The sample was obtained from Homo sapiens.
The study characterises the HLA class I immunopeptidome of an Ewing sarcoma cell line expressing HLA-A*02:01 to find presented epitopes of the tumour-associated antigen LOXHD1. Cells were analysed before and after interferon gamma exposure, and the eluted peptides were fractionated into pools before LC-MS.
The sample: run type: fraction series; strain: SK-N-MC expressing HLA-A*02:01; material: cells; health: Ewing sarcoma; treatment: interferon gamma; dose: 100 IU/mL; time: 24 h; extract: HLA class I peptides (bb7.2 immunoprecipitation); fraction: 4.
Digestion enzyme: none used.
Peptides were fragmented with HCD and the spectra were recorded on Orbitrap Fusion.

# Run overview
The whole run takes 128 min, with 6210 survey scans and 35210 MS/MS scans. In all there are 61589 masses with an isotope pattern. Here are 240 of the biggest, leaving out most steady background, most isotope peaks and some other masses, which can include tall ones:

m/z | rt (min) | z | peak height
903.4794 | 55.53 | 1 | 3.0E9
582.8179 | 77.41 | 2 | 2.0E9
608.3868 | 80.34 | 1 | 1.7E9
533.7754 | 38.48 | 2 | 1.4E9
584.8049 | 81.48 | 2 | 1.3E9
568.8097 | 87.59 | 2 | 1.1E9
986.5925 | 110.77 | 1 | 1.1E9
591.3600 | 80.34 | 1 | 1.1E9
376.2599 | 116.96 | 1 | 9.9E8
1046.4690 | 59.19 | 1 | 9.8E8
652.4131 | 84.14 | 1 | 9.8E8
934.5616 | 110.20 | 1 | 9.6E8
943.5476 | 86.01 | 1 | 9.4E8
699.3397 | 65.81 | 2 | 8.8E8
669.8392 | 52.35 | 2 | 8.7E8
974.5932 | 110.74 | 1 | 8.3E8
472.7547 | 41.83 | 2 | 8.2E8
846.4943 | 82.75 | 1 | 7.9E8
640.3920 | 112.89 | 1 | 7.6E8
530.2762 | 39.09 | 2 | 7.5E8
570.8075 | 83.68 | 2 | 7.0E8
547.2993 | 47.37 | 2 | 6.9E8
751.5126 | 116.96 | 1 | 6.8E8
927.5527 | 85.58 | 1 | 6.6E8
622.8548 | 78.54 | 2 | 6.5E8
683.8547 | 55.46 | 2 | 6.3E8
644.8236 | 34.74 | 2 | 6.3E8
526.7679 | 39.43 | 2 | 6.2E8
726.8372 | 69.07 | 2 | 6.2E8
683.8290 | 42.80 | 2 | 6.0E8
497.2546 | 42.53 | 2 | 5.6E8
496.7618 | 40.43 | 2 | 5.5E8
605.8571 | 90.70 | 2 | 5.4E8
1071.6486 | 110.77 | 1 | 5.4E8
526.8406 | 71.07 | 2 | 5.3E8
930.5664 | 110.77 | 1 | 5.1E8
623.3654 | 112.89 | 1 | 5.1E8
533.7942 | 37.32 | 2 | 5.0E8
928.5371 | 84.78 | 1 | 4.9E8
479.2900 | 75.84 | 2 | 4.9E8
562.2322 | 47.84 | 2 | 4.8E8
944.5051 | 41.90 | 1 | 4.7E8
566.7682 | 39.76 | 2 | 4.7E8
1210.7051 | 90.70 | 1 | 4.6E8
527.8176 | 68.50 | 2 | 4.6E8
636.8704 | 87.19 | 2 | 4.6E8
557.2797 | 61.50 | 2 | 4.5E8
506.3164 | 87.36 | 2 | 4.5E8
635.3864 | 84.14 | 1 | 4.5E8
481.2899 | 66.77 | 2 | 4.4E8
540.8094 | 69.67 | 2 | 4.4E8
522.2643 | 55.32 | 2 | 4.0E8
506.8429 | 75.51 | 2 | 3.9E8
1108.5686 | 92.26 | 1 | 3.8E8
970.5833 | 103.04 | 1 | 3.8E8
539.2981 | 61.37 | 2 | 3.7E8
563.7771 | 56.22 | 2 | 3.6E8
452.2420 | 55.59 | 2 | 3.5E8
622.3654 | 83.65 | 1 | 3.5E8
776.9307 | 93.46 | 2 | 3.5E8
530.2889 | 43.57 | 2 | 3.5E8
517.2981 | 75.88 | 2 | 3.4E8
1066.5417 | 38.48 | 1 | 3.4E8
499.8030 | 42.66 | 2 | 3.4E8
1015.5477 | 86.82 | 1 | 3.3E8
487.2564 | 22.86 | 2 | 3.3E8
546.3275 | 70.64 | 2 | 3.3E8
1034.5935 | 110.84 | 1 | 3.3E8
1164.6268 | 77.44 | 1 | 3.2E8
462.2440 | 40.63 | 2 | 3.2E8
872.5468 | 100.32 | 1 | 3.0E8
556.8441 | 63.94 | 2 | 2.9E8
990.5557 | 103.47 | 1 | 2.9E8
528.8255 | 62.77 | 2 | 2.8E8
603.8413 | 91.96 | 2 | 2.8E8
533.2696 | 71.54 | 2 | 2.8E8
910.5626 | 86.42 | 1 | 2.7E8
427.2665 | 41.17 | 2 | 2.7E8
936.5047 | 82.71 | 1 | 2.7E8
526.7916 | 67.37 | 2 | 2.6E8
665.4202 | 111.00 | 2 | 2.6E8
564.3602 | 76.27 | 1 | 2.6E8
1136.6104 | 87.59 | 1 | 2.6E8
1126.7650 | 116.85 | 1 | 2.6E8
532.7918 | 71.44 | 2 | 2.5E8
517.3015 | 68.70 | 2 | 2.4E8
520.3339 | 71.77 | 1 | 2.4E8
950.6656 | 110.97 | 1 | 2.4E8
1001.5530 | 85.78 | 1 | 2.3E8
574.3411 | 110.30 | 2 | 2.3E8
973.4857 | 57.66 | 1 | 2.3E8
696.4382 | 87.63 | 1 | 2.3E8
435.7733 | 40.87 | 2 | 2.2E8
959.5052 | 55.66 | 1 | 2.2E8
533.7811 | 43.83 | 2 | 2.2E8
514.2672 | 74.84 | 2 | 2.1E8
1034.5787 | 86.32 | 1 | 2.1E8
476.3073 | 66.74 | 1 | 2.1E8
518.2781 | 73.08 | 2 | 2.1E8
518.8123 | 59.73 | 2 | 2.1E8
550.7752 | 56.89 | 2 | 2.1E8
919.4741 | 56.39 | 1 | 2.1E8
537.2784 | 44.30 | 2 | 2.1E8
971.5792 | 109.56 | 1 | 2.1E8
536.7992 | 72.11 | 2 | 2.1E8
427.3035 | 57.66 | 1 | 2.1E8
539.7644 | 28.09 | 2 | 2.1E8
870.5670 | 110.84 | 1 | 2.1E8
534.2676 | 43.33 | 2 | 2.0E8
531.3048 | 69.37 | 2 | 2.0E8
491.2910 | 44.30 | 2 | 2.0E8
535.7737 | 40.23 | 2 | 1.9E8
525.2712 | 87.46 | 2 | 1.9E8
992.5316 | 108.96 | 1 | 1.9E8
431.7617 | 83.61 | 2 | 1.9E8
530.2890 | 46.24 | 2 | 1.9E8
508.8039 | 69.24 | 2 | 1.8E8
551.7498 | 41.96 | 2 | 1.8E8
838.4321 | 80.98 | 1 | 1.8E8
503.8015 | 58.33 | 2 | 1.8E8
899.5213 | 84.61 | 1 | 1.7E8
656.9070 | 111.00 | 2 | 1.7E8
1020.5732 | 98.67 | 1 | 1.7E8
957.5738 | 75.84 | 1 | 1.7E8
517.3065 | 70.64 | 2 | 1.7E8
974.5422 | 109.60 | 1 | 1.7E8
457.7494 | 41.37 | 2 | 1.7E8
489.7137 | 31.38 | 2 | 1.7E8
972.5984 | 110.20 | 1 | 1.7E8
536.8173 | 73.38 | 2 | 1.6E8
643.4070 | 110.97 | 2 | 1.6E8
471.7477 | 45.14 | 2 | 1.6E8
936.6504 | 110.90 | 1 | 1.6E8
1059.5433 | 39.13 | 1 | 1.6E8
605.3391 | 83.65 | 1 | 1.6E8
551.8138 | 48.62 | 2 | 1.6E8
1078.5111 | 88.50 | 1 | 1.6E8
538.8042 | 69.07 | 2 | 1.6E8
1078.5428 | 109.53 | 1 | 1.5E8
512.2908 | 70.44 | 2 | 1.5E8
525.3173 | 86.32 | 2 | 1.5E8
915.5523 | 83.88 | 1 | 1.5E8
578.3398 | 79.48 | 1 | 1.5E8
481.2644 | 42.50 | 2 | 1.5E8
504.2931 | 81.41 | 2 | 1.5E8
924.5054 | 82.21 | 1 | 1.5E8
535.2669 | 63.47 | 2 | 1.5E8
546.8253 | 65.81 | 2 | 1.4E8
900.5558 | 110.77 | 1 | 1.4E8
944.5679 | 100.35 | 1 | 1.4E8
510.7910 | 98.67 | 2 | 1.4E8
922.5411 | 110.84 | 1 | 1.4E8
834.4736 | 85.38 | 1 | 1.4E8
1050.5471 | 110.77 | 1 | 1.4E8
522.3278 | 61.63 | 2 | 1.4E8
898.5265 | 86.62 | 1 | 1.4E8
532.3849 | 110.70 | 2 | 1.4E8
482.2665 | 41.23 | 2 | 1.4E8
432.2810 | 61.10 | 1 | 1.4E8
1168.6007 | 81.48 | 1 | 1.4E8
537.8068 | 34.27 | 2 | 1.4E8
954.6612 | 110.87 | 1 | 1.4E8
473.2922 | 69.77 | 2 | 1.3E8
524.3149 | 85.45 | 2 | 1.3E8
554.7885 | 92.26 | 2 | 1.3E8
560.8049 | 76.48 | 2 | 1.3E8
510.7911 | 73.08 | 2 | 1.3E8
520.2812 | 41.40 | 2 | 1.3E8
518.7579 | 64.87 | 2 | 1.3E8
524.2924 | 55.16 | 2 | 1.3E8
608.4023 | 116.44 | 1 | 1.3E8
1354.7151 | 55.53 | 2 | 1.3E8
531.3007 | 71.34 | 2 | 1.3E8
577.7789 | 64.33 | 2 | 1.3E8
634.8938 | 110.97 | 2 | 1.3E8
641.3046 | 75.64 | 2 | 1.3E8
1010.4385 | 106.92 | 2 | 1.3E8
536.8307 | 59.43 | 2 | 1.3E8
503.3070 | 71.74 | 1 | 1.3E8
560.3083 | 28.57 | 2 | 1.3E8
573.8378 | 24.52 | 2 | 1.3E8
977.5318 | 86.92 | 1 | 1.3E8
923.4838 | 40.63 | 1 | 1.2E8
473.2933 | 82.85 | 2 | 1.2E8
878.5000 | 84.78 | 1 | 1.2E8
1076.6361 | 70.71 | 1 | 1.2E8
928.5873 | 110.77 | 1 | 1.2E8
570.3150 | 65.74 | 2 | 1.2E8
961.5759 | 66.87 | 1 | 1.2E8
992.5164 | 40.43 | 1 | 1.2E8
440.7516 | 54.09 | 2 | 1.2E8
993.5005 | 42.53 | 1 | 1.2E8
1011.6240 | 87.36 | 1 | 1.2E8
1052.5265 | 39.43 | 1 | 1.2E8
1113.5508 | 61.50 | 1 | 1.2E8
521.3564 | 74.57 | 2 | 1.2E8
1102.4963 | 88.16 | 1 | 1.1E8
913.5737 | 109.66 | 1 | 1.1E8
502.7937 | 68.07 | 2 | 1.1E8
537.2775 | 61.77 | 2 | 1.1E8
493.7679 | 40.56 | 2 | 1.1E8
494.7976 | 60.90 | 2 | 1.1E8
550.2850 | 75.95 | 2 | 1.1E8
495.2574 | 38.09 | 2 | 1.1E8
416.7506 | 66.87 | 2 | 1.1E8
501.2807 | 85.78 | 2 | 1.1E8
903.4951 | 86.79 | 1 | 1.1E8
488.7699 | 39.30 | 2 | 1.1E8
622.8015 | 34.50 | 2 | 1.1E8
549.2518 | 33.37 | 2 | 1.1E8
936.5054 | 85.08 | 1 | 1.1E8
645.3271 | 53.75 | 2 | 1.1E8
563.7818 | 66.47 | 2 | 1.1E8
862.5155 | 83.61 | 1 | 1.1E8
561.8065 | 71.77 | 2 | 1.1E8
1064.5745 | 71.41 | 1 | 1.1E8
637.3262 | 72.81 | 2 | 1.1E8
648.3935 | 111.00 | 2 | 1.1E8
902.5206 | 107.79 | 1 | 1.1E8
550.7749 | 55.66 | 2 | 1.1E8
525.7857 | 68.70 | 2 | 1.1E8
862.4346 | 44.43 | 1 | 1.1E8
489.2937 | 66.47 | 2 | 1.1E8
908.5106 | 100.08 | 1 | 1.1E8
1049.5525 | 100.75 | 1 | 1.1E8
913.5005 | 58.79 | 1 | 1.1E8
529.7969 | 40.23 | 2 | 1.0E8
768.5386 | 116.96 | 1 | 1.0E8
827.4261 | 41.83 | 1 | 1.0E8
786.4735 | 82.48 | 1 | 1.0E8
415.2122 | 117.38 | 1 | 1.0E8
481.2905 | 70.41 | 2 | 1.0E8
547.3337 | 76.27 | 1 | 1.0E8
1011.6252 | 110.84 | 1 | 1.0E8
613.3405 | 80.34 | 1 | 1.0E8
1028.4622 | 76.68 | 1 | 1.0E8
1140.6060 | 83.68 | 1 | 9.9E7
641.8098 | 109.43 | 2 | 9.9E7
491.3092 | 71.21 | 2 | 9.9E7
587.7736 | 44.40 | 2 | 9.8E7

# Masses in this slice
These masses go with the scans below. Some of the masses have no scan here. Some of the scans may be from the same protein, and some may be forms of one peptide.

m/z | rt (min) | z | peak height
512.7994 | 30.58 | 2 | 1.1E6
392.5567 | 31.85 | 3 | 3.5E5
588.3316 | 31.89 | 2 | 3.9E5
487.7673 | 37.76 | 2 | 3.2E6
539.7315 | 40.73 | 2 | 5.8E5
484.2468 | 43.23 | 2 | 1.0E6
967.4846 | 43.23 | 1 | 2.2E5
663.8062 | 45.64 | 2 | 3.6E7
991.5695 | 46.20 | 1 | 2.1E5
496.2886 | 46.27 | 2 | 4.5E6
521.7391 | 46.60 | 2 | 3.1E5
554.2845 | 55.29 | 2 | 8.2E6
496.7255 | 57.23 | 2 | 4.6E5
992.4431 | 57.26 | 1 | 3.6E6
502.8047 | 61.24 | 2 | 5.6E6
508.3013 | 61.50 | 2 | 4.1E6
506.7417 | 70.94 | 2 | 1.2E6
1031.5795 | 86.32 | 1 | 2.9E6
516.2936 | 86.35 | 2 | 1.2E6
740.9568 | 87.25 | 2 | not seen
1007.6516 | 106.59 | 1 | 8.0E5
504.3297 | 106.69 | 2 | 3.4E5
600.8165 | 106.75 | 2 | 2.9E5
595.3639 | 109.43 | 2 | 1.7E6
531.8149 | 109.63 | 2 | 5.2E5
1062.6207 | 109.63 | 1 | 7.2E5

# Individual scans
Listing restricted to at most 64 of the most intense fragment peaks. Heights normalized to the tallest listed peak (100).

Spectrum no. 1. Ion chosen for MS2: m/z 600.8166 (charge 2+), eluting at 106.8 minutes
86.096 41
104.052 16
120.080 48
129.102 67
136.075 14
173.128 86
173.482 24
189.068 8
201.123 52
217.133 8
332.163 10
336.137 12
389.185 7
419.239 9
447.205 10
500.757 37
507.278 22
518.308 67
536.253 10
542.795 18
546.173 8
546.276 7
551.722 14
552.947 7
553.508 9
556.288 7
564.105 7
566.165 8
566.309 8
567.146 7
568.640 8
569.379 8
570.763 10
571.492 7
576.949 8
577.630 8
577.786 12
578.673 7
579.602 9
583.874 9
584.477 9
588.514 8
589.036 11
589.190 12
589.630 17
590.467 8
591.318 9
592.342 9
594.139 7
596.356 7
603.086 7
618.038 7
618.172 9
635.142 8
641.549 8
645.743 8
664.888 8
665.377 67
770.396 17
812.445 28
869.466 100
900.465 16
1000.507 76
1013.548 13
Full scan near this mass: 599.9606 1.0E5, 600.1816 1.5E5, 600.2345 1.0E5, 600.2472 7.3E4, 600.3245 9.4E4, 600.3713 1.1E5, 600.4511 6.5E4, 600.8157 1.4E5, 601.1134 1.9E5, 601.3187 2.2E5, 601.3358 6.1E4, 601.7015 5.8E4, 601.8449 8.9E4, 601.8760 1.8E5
Peak annotations: 86.10: Imm-L/I, 104.05: Imm-M, 120.08: Imm-F, 173.13: a2, 189.07: internal MG, 201.12: b2, 332.16: b3, 336.14: internal MGF, 389.19: b4, 500.76: y8 2+, 518.31: y4, 536.25: b5, 665.38: y5, 812.45: y6, 869.47: y7, 1000.51: y8
Putative peptide: SLMGFFPFRV
Confidence: near certain
From: Little elongation complex subunit 2 (ICE2, Q659A1)

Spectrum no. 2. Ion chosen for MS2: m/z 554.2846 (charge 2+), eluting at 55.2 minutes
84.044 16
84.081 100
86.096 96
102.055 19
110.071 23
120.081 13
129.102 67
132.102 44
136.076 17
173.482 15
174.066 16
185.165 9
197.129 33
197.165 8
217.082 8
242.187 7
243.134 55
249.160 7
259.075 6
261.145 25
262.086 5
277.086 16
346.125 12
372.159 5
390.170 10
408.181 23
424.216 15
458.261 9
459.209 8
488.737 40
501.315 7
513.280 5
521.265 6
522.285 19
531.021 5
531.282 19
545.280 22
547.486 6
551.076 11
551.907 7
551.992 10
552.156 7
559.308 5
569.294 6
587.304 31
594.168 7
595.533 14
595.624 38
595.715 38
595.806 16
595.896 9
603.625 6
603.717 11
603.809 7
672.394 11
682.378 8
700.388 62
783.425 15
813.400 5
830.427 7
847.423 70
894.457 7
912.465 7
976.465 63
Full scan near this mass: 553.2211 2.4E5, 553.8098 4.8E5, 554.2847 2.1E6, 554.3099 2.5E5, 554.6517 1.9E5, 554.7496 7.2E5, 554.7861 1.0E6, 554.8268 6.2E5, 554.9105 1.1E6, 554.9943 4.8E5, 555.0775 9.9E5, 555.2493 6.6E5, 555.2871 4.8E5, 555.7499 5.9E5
Peak annotations: 84.04: Imm-E-H2O, 84.08: Imm-K-NH3, 86.10: Imm-L/I, 102.06: Imm-E, 132.10: y1, 217.08: internal SE, 242.19: b2, 243.13: y2-H2O, 259.08: internal M[+15.9949]E-H2O, 261.15: y2, 277.09: internal M[+15.9949]E, 346.13: internal SEE, 390.17: y3-H2O, 408.18: y3, 424.22: b7 2+, 458.26: b4, 459.21: internal LSEE, 488.74: b8 2+, 521.27: y4, 522.29: p-CH4SO 2+, 545.28: p-H2O 2+, 559.31: a5, 569.29: b5-H2O, 587.30: b5, 672.39: a6, 682.38: b6-H2O, 700.39: b6, 783.43: b7-CH4SO, 847.42: b7, 912.47: b8-CH4SO, 976.47: b8
Putative peptide: KLSEEIM[+15.9949]EI
Confidence: very likely
From: Centromere protein R (ITGB3BP, Q13352)

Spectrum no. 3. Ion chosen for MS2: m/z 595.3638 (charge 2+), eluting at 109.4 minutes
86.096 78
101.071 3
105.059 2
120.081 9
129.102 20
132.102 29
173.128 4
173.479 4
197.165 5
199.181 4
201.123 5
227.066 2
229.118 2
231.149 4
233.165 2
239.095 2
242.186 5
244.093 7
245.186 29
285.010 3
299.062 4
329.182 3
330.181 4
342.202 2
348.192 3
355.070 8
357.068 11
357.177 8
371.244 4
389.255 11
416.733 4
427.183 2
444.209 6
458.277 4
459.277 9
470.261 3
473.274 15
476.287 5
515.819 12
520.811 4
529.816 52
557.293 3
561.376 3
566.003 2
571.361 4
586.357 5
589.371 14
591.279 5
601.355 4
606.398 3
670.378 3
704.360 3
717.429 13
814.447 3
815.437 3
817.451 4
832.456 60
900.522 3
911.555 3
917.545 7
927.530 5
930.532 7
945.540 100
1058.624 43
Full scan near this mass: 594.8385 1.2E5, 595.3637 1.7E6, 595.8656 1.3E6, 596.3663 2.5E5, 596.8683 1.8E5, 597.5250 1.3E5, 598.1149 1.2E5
Peak annotations: 86.10: Imm-L/I, 101.07: Imm-Q, 120.08: Imm-F, 132.10: y1, 173.13: internal SL-CO, 201.12: internal SL, 229.12: internal DL, 242.19: b2, 244.09: internal QD, 245.19: y2, 329.18: internal SLQ, 330.18: internal LFS-H2O, 342.20: internal DLL, 348.19: internal LFS, 357.18: internal LQD, 371.24: b3-H2O, 389.26: b3, 416.73: b7 2+, 444.21: internal SLQD, 458.28: b4-H2O, 470.26: internal LQDL, 473.27: b8 2+, 476.29: b4, 520.81: b9-H2O 2+, 529.82: b9 2+, 561.38: a5, 571.36: b5-H2O, 586.36: p-H2O 2+, 589.37: b5, 601.36: y5, 717.43: b6, 814.45: b7-H2O, 815.44: b7-NH3, 832.46: b7, 917.55: a8, 927.53: b8-H2O, 930.53: y8-H2O, 945.54: b8, 1058.62: b9
Putative peptide: KLFSLQDLLL
Confidence: near certain
From: Little elongation complex subunit 2 (ICE2, Q659A1)

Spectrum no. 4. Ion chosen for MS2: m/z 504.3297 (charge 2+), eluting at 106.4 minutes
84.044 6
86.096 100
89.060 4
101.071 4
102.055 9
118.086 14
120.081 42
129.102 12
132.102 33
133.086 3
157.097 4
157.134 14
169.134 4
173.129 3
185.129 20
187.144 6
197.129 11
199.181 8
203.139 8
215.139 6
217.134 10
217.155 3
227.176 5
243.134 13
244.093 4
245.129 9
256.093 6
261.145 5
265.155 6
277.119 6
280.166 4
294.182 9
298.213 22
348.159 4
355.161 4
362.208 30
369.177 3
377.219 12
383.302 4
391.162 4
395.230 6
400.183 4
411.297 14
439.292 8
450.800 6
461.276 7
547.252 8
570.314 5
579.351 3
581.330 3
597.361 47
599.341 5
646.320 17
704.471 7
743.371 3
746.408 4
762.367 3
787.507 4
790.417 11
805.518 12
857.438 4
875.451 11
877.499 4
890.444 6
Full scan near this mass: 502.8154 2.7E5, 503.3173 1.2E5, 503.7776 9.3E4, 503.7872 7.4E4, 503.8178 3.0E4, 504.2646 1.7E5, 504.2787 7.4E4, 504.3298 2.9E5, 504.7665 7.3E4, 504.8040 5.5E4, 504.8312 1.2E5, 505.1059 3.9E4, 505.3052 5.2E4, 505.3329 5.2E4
Peak annotations: 86.10: Imm-L/I, 157.13: a2, 185.13: b2, 203.14: y2, 294.18: internal PPV, 298.21: b3, 383.30: a4, 395.23: internal PPVT, 411.30: b4, 579.35: y6-H2O, 597.36: y6, 704.47: b7, 787.51: b8-H2O, 805.52: b8
Putative peptide: ALLLPPVTLA
Confidence: near certain
From: Nicotinate-nucleotide pyrophosphorylase [carboxylating] (QPRT, Q15274)
Probable second peptide in the scan: GVQDFVPFV (2+, m/z 504.26): 118.09: y1, 157.10: b2, 265.16: y2, 362.21: y3, 400.18: b4, 461.28: y4, 547.25: b5, 646.32: b6, 743.37: b7, 890.44: b8

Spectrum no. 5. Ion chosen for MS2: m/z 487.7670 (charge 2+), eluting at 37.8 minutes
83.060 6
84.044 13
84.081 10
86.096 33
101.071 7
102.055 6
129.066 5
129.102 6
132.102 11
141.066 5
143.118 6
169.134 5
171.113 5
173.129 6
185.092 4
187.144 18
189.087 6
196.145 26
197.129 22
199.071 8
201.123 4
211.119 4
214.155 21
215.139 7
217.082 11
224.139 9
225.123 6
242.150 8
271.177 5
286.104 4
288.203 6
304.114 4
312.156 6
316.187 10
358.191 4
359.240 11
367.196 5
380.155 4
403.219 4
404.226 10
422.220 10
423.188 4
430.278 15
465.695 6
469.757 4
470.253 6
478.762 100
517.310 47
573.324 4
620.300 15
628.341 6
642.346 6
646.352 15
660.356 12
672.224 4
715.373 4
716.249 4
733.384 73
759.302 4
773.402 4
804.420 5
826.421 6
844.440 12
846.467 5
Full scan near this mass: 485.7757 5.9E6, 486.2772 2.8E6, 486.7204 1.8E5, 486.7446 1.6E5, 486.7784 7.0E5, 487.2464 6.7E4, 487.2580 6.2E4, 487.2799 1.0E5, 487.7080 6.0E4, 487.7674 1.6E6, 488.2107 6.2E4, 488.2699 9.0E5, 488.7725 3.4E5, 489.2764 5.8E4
Peak annotations: 84.04: Imm-E-H2O, 86.10: Imm-L/I, 101.07: a1, 102.06: Imm-E, 132.10: y1, 173.13: internal LS-CO, 189.09: internal SE-CO, 199.07: internal SE-H2O, 201.12: internal LS, 214.16: a2, 217.08: internal SE, 224.14: b2-H2O, 225.12: b2-NH3, 242.15: b2, 271.18: y2-NH3, 286.10: internal SES-H2O, 288.20: y2, 304.11: internal SES, 312.16: b3-NH3, 358.19: y7-H2O 2+, 359.24: y3, 367.20: y7 2+, 422.22: b8 2+, 430.28: y4, 478.76: p-H2O 2+, 517.31: y5, 628.34: y6-H2O, 646.35: y6, 715.37: y7-H2O, 733.38: y7, 846.47: y8
Putative peptide: QLSESAARL
Confidence: near certain
From: WD repeat-containing protein 76 (WDR76, Q9H967)
Probable second peptide in the scan: KTIETSPSL (2+, m/z 488.27): 316.19: y3, 403.22: y4, 573.32: b5, 660.36: b6, 844.44: b8

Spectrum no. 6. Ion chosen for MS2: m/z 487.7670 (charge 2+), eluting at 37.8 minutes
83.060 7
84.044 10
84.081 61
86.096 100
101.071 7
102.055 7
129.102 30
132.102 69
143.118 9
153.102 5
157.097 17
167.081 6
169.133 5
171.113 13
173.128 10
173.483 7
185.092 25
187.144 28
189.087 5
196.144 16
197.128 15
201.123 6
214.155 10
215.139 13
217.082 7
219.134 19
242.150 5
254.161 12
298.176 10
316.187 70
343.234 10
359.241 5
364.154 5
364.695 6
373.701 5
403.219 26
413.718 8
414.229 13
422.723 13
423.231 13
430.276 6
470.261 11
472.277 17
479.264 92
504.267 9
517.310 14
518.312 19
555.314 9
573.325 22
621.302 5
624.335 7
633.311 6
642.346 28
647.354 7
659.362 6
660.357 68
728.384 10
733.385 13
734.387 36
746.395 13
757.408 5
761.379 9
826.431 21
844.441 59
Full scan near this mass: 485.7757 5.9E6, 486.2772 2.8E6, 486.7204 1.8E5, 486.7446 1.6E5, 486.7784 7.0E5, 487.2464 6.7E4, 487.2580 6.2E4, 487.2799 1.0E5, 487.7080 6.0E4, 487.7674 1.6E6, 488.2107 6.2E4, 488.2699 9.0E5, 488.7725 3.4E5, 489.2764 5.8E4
The same precursor as scan 5 and at about the same time. The peaks in common include that scan's b2, y1, y3, y4, y5 and y7.
Peak annotations: 84.04: Imm-E-H2O, 86.10: Imm-L/I, 101.07: a1, 102.06: Imm-E, 132.10: y1, 214.16: a2, 242.15: b2, 359.24: y3, 430.28: y4, 517.31: y5, 733.39: y7
Putative peptide: QLSESAARL
Confidence: very likely
From: WD repeat-containing protein 76 (WDR76, Q9H967)
Probable second peptide in the scan: KTIETSPSL (2+, m/z 488.27): 219.13: y2, 316.19: y3, 343.23: b3, 403.22: y4, 472.28: b4, 504.27: y5, 573.33: b5, 633.31: y6, 660.36: b6, 746.40: y7, 757.41: b7, 844.44: b8

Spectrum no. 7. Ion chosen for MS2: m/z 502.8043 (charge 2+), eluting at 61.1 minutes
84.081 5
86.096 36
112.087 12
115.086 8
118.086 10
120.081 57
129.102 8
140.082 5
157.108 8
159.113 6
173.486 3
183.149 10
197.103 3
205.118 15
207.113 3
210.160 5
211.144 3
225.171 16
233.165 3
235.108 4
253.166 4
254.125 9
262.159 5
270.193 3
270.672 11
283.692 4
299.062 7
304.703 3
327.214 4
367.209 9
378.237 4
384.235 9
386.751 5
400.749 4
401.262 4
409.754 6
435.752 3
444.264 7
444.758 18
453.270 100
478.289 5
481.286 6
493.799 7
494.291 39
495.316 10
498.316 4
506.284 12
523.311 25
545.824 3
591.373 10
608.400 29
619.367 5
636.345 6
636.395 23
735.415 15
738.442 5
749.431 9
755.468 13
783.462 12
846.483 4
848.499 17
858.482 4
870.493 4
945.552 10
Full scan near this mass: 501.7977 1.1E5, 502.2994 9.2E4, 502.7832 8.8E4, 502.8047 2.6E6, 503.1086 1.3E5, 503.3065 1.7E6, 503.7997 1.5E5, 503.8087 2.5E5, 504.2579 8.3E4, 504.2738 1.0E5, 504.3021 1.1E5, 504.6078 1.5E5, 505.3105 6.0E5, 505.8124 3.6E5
Peak annotations: 86.10: Imm-L/I, 112.09: Imm-R-NH3, 118.09: y1, 120.08: Imm-F, 205.12: y2, 207.11: internal FS-CO, 235.11: internal FS, 253.17: b2-NH3, 262.16: b5-NH3 2+, 270.19: b2, 270.67: b5 2+, 327.21: b3, 367.21: b4-NH3, 384.24: b4, 400.75: b7 2+, 435.75: b8-NH3 2+, 444.26: b8 2+, 493.80: p-H2O 2+, 494.29: p-NH3 2+, 523.31: b5-NH3, 636.40: b6-NH3, 735.42: y7, 783.46: b7-NH3, 848.50: y8, 870.49: b8-NH3
Putative peptide: RLGGRLFSV
Confidence: near certain
From: 4'-phosphopantetheine phosphatase (PANK4, Q9NVE7)

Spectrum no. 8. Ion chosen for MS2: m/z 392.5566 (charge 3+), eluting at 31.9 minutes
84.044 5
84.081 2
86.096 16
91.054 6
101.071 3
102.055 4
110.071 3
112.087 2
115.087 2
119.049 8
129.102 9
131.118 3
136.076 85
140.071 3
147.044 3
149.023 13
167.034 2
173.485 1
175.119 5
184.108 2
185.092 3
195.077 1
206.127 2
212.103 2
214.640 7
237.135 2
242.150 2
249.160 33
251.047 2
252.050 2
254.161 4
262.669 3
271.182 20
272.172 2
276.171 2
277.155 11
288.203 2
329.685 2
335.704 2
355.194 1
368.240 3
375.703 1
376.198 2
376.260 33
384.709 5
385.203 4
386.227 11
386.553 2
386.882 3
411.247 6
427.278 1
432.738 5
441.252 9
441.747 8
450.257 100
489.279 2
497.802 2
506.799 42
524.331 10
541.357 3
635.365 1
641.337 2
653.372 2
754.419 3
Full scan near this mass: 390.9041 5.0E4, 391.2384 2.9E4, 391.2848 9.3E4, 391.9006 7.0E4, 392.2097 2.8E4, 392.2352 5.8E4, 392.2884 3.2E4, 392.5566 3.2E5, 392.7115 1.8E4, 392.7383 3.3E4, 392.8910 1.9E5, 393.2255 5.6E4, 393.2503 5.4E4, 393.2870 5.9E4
Peak annotations: 84.04: Imm-E-H2O, 86.10: Imm-L/I, 101.07: Imm-Q, 102.06: Imm-E, 112.09: Imm-R-NH3, 136.08: Imm-Y, 242.15: internal LQ, 249.16: a2, 254.16: internal PR, 262.67: y4-NH3 2+, 271.18: y4 2+, 277.16: b2, 288.20: y2, 335.70: y5 2+, 386.23: y6 2+, 386.55: p-H2O 3+, 386.88: p-NH3 3+, 427.28: y3-NH3, 441.25: y7-H2O 2+, 441.75: y7-NH3 2+, 450.26: y7 2+, 506.80: y8 2+, 524.33: y4-NH3, 541.36: y4, 653.37: y5-NH3, 754.42: y6-NH3
Putative peptide: YLQTEPRRI
Confidence: near certain
From: Krueppel-like factor 7 (KLF7, O75840)

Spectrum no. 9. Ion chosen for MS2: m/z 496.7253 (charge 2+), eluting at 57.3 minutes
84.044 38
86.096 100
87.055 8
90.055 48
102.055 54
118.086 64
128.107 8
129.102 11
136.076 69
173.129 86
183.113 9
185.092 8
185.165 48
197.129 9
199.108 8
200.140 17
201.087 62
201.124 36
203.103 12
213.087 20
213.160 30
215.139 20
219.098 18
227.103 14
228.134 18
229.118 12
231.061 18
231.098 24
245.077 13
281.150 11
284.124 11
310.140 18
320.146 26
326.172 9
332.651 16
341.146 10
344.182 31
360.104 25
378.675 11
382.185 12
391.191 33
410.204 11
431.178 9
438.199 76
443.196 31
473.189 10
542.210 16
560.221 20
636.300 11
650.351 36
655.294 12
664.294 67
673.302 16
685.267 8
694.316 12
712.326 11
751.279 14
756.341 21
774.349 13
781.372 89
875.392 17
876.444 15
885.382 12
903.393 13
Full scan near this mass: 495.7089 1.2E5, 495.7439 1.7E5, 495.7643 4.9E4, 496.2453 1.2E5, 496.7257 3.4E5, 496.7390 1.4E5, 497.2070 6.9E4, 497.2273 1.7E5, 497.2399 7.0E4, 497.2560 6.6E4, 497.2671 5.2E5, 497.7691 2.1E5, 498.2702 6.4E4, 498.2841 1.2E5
Peak annotations: 84.04: Imm-E-H2O, 86.10: Imm-L/I, 90.06: y1, 102.06: Imm-E, 173.13: a2, 183.11: b2-H2O, 201.09: y2-H2O, 201.12: b2, 219.10: y2, 320.15: y3, 326.17: internal EIT-H2O, 344.18: internal EIT, 360.10: internal DDE, 431.18: b4, 473.19: internal IDDE, 542.21: b5-H2O, 560.22: b5, 655.29: b6-H2O, 673.30: b6, 756.34: b7-H2O, 774.35: b7, 885.38: b8-H2O, 903.39: b8
Putative peptide: SIDDEITEA
Confidence: near certain
From: 5'-AMP-activated protein kinase catalytic subunit alpha-1 (PRKAA1, Q13131)

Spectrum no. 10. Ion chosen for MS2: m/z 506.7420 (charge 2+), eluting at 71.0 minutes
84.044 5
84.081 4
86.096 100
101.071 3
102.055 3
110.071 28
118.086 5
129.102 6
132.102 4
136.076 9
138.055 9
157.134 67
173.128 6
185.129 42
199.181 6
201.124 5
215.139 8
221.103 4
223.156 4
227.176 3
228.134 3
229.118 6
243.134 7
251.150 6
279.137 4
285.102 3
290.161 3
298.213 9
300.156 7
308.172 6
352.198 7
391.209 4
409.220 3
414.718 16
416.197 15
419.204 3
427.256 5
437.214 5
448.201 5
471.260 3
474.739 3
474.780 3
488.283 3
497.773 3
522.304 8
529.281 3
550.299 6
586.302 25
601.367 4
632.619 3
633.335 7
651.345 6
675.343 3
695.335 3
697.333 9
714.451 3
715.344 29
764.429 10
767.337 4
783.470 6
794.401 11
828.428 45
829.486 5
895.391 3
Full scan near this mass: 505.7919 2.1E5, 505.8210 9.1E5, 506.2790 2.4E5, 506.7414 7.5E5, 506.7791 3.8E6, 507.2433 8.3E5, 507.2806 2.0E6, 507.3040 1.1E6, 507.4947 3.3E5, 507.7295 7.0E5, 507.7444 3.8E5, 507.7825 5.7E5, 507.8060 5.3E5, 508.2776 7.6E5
Peak annotations: 84.04: Imm-E-H2O, 86.10: Imm-L/I, 102.06: Imm-E, 110.07: Imm-H, 118.09: y1, 215.14: y2, 223.16: a2, 251.15: b2, 290.16: b3-H2O, 300.16: internal IGE, 308.17: b3, 409.22: a4, 419.20: b4-H2O, 437.21: b4, 448.20: b8 2+, 895.39: b8
Putative peptide: HIGEM[+15.9949]VDPV
Confidence: toss-up
From: Protein Tob2 (TOB2, Q14106), if the peptide is right
Probable second peptide in the scan: ALLEGLHM[+15.9949]L (2+, m/z 506.78): 132.10: y1, 185.13: b2, 279.14: y2, 298.21: b3, 416.20: y3, 427.26: b4, 529.28: y4, 586.30: y5, 715.34: y6, 828.43: y7

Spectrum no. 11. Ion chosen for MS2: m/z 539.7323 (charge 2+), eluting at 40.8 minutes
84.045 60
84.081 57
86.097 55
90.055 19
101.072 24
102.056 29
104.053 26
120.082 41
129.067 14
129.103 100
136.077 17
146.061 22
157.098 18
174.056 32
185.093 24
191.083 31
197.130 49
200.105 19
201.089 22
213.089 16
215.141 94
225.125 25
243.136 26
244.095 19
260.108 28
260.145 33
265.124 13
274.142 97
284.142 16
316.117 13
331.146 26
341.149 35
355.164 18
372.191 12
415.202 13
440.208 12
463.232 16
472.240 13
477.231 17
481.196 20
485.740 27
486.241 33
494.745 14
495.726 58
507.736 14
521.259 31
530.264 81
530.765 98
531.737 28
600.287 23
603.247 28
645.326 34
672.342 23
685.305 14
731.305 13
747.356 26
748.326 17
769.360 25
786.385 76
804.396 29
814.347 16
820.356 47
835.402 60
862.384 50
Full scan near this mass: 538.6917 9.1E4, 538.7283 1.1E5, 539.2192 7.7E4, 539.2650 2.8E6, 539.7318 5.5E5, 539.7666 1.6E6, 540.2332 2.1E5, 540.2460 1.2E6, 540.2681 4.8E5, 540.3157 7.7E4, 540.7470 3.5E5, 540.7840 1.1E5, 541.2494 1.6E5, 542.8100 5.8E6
Peak annotations: 84.05: Imm-E-H2O, 101.07: Imm-Q, 102.06: Imm-E, 104.05: Imm-M, 260.11: b2, 265.12: y2, 331.15: b3, 507.74: p-CH4SO 2+, 685.31: b6, 731.31: y6-NH3, 748.33: y6, 814.35: b7
Putative peptide: MQAPEQEM[+15.9949]V
Confidence: very likely
From: Insulin-like growth factor 2 mRNA-binding protein 1 (IGF2BP1, Q9NZI8)
Probable second peptide in the scan: KMPDQFDQA (2+, m/z 540.25): 90.06: y1, 260.15: b2, 600.29: b5, 747.36: b6, 820.36: y7, 862.38: b7

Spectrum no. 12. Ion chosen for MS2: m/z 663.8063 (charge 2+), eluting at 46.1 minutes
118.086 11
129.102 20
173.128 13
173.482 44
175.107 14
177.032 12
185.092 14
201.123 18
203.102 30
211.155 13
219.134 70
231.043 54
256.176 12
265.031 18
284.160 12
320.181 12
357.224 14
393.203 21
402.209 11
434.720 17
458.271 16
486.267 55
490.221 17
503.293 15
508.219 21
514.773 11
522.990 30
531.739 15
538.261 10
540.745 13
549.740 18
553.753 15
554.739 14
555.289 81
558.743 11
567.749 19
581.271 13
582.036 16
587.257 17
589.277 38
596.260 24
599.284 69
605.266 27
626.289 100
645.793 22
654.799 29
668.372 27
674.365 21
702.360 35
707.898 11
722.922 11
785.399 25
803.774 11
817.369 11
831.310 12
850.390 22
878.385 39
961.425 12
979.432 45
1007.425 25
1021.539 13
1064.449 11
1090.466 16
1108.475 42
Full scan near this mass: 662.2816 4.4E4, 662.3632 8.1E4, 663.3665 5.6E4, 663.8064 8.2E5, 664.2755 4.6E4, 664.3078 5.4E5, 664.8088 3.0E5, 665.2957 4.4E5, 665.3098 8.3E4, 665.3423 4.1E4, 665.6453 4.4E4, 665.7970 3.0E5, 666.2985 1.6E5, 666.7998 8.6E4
Peak annotations: no ion series assigned
Putative peptide: unknown

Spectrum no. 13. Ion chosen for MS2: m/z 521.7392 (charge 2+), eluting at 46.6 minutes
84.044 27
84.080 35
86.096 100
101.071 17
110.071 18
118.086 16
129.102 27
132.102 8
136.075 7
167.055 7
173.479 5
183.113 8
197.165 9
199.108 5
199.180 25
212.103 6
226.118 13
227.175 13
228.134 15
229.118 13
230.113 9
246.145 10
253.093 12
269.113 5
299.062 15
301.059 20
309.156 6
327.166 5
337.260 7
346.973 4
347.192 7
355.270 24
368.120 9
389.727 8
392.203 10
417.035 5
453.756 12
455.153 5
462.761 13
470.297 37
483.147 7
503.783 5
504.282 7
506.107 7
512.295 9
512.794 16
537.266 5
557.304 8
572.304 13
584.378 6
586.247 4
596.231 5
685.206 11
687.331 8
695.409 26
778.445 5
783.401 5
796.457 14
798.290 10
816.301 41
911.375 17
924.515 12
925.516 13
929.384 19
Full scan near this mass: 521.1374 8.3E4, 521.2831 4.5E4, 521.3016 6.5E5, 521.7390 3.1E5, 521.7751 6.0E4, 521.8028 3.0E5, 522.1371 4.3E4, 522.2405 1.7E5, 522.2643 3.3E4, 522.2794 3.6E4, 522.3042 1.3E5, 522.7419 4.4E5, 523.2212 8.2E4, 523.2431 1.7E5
Peak annotations: 86.10: Imm-L/I, 110.07: Imm-H, 132.10: y1, 199.18: a2, 227.18: b2, 229.12: y2-H2O, 368.12: internal DDH, 455.15: internal DHDS, 483.15: internal DDHD, 586.25: y5, 798.29: y7-H2O, 816.30: y7, 911.38: b8, 929.38: y8
Putative peptide: ILDDHDSDL
Confidence: near certain
From: Pyruvate dehydrogenase phosphatase regulatory subunit, mitochondrial (PDPR, Q8NCN5)
Probable second peptide in the scan: KLIDPQTQV (2+, m/z 521.30): 118.09: y1, 246.15: y2, 347.19: y3, 355.27: b3, 470.30: b4, 572.30: y5, 687.33: y6, 695.41: b6, 796.46: b7, 924.52: b8

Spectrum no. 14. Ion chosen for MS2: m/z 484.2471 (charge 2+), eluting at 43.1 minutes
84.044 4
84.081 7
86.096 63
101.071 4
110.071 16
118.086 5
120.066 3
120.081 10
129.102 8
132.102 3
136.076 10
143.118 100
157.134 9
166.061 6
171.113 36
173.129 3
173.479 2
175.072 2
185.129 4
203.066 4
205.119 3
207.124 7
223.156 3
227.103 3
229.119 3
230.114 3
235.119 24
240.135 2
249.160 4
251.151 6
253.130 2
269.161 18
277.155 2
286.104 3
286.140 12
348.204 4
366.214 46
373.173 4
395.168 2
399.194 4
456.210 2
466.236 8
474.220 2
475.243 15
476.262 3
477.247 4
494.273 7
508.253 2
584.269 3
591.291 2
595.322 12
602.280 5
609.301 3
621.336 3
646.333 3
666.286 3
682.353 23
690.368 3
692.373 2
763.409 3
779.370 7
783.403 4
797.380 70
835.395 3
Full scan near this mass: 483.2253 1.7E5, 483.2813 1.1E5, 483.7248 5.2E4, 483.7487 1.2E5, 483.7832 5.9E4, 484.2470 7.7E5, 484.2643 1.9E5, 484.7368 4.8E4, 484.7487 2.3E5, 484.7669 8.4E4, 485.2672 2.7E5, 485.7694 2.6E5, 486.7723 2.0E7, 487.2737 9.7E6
Peak annotations: 84.04: Imm-Q-NH3, 86.10: Imm-L/I, 101.07: Imm-Q, 110.07: Imm-H, 132.10: y1, 143.12: a2, 171.11: b2, 175.07: internal DS-CO, 203.07: internal DS, 207.12: internal PH-CO, 229.12: internal LD, 230.11: internal TQ, 235.12: internal PH, 251.15: y2-H2O, 269.16: y2, 286.14: b3, 348.20: y3-H2O, 366.21: y3, 373.17: b4, 399.19: y7 2+, 456.21: b5-H2O, 474.22: b5, 475.24: p-H2O 2+, 476.26: y4-H2O, 477.25: y4-NH3, 494.27: y4, 584.27: b6-H2O, 595.32: y5, 602.28: b6, 682.35: y6, 779.37: y7-H2O, 797.38: y7
Putative peptide: GLDSTQPHL
Confidence: near certain
From: Zinc finger protein GLI2 (GLI2, P10070)

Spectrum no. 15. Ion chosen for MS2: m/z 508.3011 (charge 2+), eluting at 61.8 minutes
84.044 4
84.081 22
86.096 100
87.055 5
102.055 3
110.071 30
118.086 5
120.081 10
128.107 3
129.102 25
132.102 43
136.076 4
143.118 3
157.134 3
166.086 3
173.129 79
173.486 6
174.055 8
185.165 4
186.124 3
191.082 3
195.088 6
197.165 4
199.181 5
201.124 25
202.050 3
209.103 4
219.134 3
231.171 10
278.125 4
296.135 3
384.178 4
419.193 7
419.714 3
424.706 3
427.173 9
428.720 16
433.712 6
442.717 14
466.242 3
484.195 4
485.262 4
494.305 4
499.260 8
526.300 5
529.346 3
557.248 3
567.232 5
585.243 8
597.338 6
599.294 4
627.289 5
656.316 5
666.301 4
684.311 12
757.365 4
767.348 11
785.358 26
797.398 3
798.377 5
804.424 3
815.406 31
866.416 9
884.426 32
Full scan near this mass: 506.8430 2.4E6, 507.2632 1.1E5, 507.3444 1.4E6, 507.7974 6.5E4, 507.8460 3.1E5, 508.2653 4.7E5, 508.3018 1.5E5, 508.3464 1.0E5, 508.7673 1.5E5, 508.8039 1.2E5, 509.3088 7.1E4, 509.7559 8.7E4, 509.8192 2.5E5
Peak annotations: no ion series assigned
Putative peptide: no reliable match

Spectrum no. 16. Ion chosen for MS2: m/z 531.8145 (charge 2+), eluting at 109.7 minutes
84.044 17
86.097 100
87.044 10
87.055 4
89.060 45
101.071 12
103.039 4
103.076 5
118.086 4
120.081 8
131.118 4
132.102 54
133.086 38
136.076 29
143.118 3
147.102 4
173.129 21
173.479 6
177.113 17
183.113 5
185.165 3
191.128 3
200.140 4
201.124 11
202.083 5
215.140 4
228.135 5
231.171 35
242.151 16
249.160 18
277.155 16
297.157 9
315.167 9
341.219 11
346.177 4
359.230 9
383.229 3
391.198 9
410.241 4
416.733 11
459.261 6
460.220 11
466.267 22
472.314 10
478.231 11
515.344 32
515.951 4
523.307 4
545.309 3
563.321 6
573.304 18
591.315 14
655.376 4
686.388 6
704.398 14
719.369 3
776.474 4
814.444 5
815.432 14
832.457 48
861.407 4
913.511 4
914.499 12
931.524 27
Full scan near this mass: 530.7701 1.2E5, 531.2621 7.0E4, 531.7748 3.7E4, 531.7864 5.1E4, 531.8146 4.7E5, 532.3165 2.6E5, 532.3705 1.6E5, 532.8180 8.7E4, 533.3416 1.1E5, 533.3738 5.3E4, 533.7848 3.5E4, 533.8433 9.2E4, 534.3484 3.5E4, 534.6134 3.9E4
Peak annotations: 84.04: Imm-Q-NH3, 86.10: Imm-L/I, 87.06: Imm-N, 101.07: Imm-Q, 132.10: y1, 136.08: Imm-Y, 173.13: internal SI-CO, 183.11: internal SI-H2O, 200.14: internal LN-CO, 201.12: internal SI, 202.08: internal NS, 228.14: internal LN, 231.17: y2, 242.15: internal LQ, 249.16: a2, 277.16: b2, 297.16: internal LNS-H2O, 315.17: internal LNS, 341.22: y3-H2O, 359.23: y3, 391.20: b3, 460.22: b4-H2O, 472.31: y4, 478.23: b4, 523.31: p-NH3 2+, 563.32: a5, 573.30: b5-H2O, 591.32: b5, 686.39: b6-H2O, 704.40: b6, 814.44: b7-H2O, 815.43: b7-NH3, 832.46: b7, 913.51: b8-H2O, 914.50: b8-NH3, 931.52: b8
Putative peptide: YLNSILQVL
Confidence: near certain
From: Ubiquitin carboxyl-terminal hydrolase 1 (USP1, O94782)

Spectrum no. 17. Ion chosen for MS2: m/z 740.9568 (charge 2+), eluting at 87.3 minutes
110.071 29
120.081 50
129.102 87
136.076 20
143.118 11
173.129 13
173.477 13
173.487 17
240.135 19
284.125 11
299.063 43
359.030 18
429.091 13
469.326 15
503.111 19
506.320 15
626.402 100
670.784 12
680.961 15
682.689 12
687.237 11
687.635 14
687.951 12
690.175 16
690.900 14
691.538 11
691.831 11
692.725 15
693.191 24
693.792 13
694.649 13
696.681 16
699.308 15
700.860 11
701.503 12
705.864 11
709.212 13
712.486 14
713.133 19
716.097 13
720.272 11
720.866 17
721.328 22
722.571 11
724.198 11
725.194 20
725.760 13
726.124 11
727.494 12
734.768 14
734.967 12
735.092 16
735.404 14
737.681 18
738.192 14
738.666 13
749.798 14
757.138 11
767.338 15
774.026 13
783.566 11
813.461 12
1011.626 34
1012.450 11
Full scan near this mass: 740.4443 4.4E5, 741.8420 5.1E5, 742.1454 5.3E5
Peak annotations: no ion series assigned
Putative peptide: unidentified

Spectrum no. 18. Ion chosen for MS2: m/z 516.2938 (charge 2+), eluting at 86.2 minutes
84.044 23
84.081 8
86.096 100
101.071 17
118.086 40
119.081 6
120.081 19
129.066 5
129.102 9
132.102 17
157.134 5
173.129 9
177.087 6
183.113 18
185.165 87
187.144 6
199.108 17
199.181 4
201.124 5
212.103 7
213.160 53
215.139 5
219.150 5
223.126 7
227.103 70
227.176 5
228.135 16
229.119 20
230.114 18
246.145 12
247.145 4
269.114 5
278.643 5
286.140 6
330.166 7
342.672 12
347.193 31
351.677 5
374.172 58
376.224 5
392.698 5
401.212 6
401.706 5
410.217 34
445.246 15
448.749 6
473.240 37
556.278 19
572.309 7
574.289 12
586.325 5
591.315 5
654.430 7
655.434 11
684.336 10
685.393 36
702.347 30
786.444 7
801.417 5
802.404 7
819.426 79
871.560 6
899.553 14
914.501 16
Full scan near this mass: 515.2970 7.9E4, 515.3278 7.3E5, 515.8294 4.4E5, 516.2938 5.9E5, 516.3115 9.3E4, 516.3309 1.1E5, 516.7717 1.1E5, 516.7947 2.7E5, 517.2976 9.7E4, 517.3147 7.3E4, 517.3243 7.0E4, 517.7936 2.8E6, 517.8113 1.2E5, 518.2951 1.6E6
Peak annotations: 84.04: Imm-E-H2O, 86.10: Imm-L/I, 101.07: Imm-Q, 118.09: y1, 120.08: Imm-F, 173.13: internal VT-CO, 183.11: internal VT-H2O, 185.17: a2, 199.11: internal PE-CO, 201.12: internal VT, 212.10: internal TQ-H2O, 213.16: b2, 219.15: internal FV-CO, 227.10: internal PE, 228.14: y2-H2O, 229.12: y2-NH3, 230.11: internal TQ, 246.15: y2, 247.15: internal FV, 330.17: y3-NH3, 347.19: y3, 374.17: internal PEF, 473.24: internal PEFV, 574.29: internal PEFVT, 586.33: b5, 685.39: b6, 702.35: internal PEFVTQ, 786.44: b7, 801.42: y7-H2O, 802.40: y7-NH3, 819.43: y7, 914.50: b8
Putative peptide: VIPEFVTQV
Confidence: near certain
From: Catenin alpha-3 (CTNNA3, Q9UI47)

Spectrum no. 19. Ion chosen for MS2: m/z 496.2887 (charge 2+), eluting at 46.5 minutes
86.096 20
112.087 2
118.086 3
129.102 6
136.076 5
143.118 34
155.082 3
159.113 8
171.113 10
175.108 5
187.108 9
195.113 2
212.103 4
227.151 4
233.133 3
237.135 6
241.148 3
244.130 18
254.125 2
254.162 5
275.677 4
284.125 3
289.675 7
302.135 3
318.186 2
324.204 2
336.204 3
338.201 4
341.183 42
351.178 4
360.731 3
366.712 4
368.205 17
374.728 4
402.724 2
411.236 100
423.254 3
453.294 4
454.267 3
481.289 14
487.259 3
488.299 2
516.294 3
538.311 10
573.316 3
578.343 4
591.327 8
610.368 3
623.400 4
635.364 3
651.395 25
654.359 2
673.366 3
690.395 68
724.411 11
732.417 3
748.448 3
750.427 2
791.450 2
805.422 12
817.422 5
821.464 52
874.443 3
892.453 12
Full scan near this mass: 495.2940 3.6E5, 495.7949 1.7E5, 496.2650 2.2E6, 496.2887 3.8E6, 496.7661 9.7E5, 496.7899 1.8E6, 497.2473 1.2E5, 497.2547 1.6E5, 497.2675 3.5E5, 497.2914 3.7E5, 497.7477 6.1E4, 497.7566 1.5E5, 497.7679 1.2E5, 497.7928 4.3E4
Peak annotations: 86.10: Imm-L/I, 112.09: Imm-R-NH3, 143.12: a2, 155.08: internal PG, 171.11: b2, 195.11: internal PP, 212.10: internal PN, 244.13: y3, 341.18: y4, 368.21: internal PNR, 374.73: b7 2+, 402.72: y8-NH3 2+, 411.24: y8 2+, 423.25: b8 2+, 454.27: y5, 481.29: internal LPNR, 538.31: b5, 578.34: internal PNRLP, 610.37: y6, 623.40: a6, 651.40: b6, 724.41: y7, 748.45: b7, 821.46: y8
Putative peptide: GLPNRLPPGA
Confidence: near certain
From: Proteasome inhibitor PI31 subunit (PSMF1, Q92530)
Probable second peptide in the scan: VSDPRVYGV (2+, m/z 496.26): 118.09: y1, 175.11: y2, 187.11: b2, 302.14: b3, 654.36: b6, 690.40: y6, 805.42: y7, 817.42: b7, 874.44: b8, 892.45: y8

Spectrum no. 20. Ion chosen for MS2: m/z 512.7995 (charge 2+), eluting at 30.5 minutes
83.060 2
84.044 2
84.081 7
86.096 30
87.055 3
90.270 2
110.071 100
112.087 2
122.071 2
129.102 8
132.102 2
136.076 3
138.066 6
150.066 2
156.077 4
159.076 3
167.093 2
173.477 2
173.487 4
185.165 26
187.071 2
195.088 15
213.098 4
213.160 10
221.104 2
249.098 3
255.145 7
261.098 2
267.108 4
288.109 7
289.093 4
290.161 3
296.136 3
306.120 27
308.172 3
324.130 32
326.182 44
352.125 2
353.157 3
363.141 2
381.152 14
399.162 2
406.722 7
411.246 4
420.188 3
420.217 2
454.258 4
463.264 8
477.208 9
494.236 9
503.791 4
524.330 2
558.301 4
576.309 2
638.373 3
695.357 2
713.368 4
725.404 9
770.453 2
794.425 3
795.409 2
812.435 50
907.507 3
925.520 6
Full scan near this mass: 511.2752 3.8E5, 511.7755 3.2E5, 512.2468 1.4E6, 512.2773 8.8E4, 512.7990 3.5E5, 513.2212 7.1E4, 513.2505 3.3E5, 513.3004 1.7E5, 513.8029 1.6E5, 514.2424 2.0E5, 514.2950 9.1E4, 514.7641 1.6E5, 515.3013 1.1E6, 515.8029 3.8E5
Peak annotations: 86.10: Imm-L/I, 87.06: Imm-N, 110.07: Imm-H, 112.09: Imm-R-NH3, 185.17: a2, 213.16: b2, 255.15: y2, 406.72: y7 2+, 411.25: y3, 454.26: b8 2+, 463.26: y8 2+, 503.79: p-H2O 2+, 524.33: y4, 638.37: y5, 725.40: y6, 770.45: b7, 794.43: y7-H2O, 795.41: y7-NH3, 812.44: y7, 907.51: b8, 925.52: y8
Putative peptide: VLSSNLRHV
Confidence: near certain
From: Anaphase-promoting complex subunit 4 (ANAPC4, Q9UJX5)

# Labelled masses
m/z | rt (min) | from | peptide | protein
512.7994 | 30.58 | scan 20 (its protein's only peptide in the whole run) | VLSSNLRHV | ANAPC4 (rests on one peptide)
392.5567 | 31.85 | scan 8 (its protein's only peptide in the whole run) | YLQTEPRRI | KLF7 (rests on one peptide)
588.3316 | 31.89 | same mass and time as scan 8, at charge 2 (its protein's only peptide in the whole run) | YLQTEPRRI | KLF7 (rests on one peptide)
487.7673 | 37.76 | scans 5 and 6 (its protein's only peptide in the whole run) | QLSESAARL | WDR76 (rests on one peptide)
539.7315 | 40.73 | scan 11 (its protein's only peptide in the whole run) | MQAPEQEM[+15.9949]V | IGF2BP1 (rests on one peptide)
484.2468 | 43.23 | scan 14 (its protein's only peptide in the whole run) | GLDSTQPHL | GLI2 (rests on one peptide)
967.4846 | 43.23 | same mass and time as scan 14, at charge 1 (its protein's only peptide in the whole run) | GLDSTQPHL | GLI2 (rests on one peptide)
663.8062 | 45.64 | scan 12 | no label | -
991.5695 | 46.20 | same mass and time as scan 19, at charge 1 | GLPNRLPPGA | PSMF1
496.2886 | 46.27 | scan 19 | GLPNRLPPGA | PSMF1
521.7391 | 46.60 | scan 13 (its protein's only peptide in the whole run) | ILDDHDSDL | PDPR (rests on one peptide)
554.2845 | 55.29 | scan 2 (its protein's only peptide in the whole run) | KLSEEIM[+15.9949]EI | ITGB3BP (rests on one peptide)
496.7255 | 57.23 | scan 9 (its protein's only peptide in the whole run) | SIDDEITEA | PRKAA1 (rests on one peptide)
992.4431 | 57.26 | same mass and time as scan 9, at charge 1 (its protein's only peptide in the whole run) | SIDDEITEA | PRKAA1 (rests on one peptide)
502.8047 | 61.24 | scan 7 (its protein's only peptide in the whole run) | RLGGRLFSV | PANK4 (rests on one peptide)
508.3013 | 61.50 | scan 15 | no label | -
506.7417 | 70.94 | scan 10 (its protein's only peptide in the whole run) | HIGEM[+15.9949]VDPV (only a guess) | TOB2, if the peptide is right (rests on one peptide)
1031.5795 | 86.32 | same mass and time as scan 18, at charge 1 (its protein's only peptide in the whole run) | VIPEFVTQV | CTNNA3 (rests on one peptide)
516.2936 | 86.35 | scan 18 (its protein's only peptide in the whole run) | VIPEFVTQV | CTNNA3 (rests on one peptide)
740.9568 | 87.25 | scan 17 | no label | -
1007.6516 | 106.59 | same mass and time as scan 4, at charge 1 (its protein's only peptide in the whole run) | ALLLPPVTLA | QPRT (rests on one peptide)
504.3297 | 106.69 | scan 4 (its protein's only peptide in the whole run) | ALLLPPVTLA | QPRT (rests on one peptide)
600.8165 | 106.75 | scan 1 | SLMGFFPFRV | ICE2
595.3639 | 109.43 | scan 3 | KLFSLQDLLL | ICE2
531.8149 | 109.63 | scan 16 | YLNSILQVL | USP1
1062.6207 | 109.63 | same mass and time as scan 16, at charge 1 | YLNSILQVL | USP1

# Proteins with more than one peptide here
- Scans 1 and 3: 2 peptides of Little elongation complex subunit 2 (ICE2, Q659A1). These scans cover residues 200-209 and 733-742 of its 982 residues.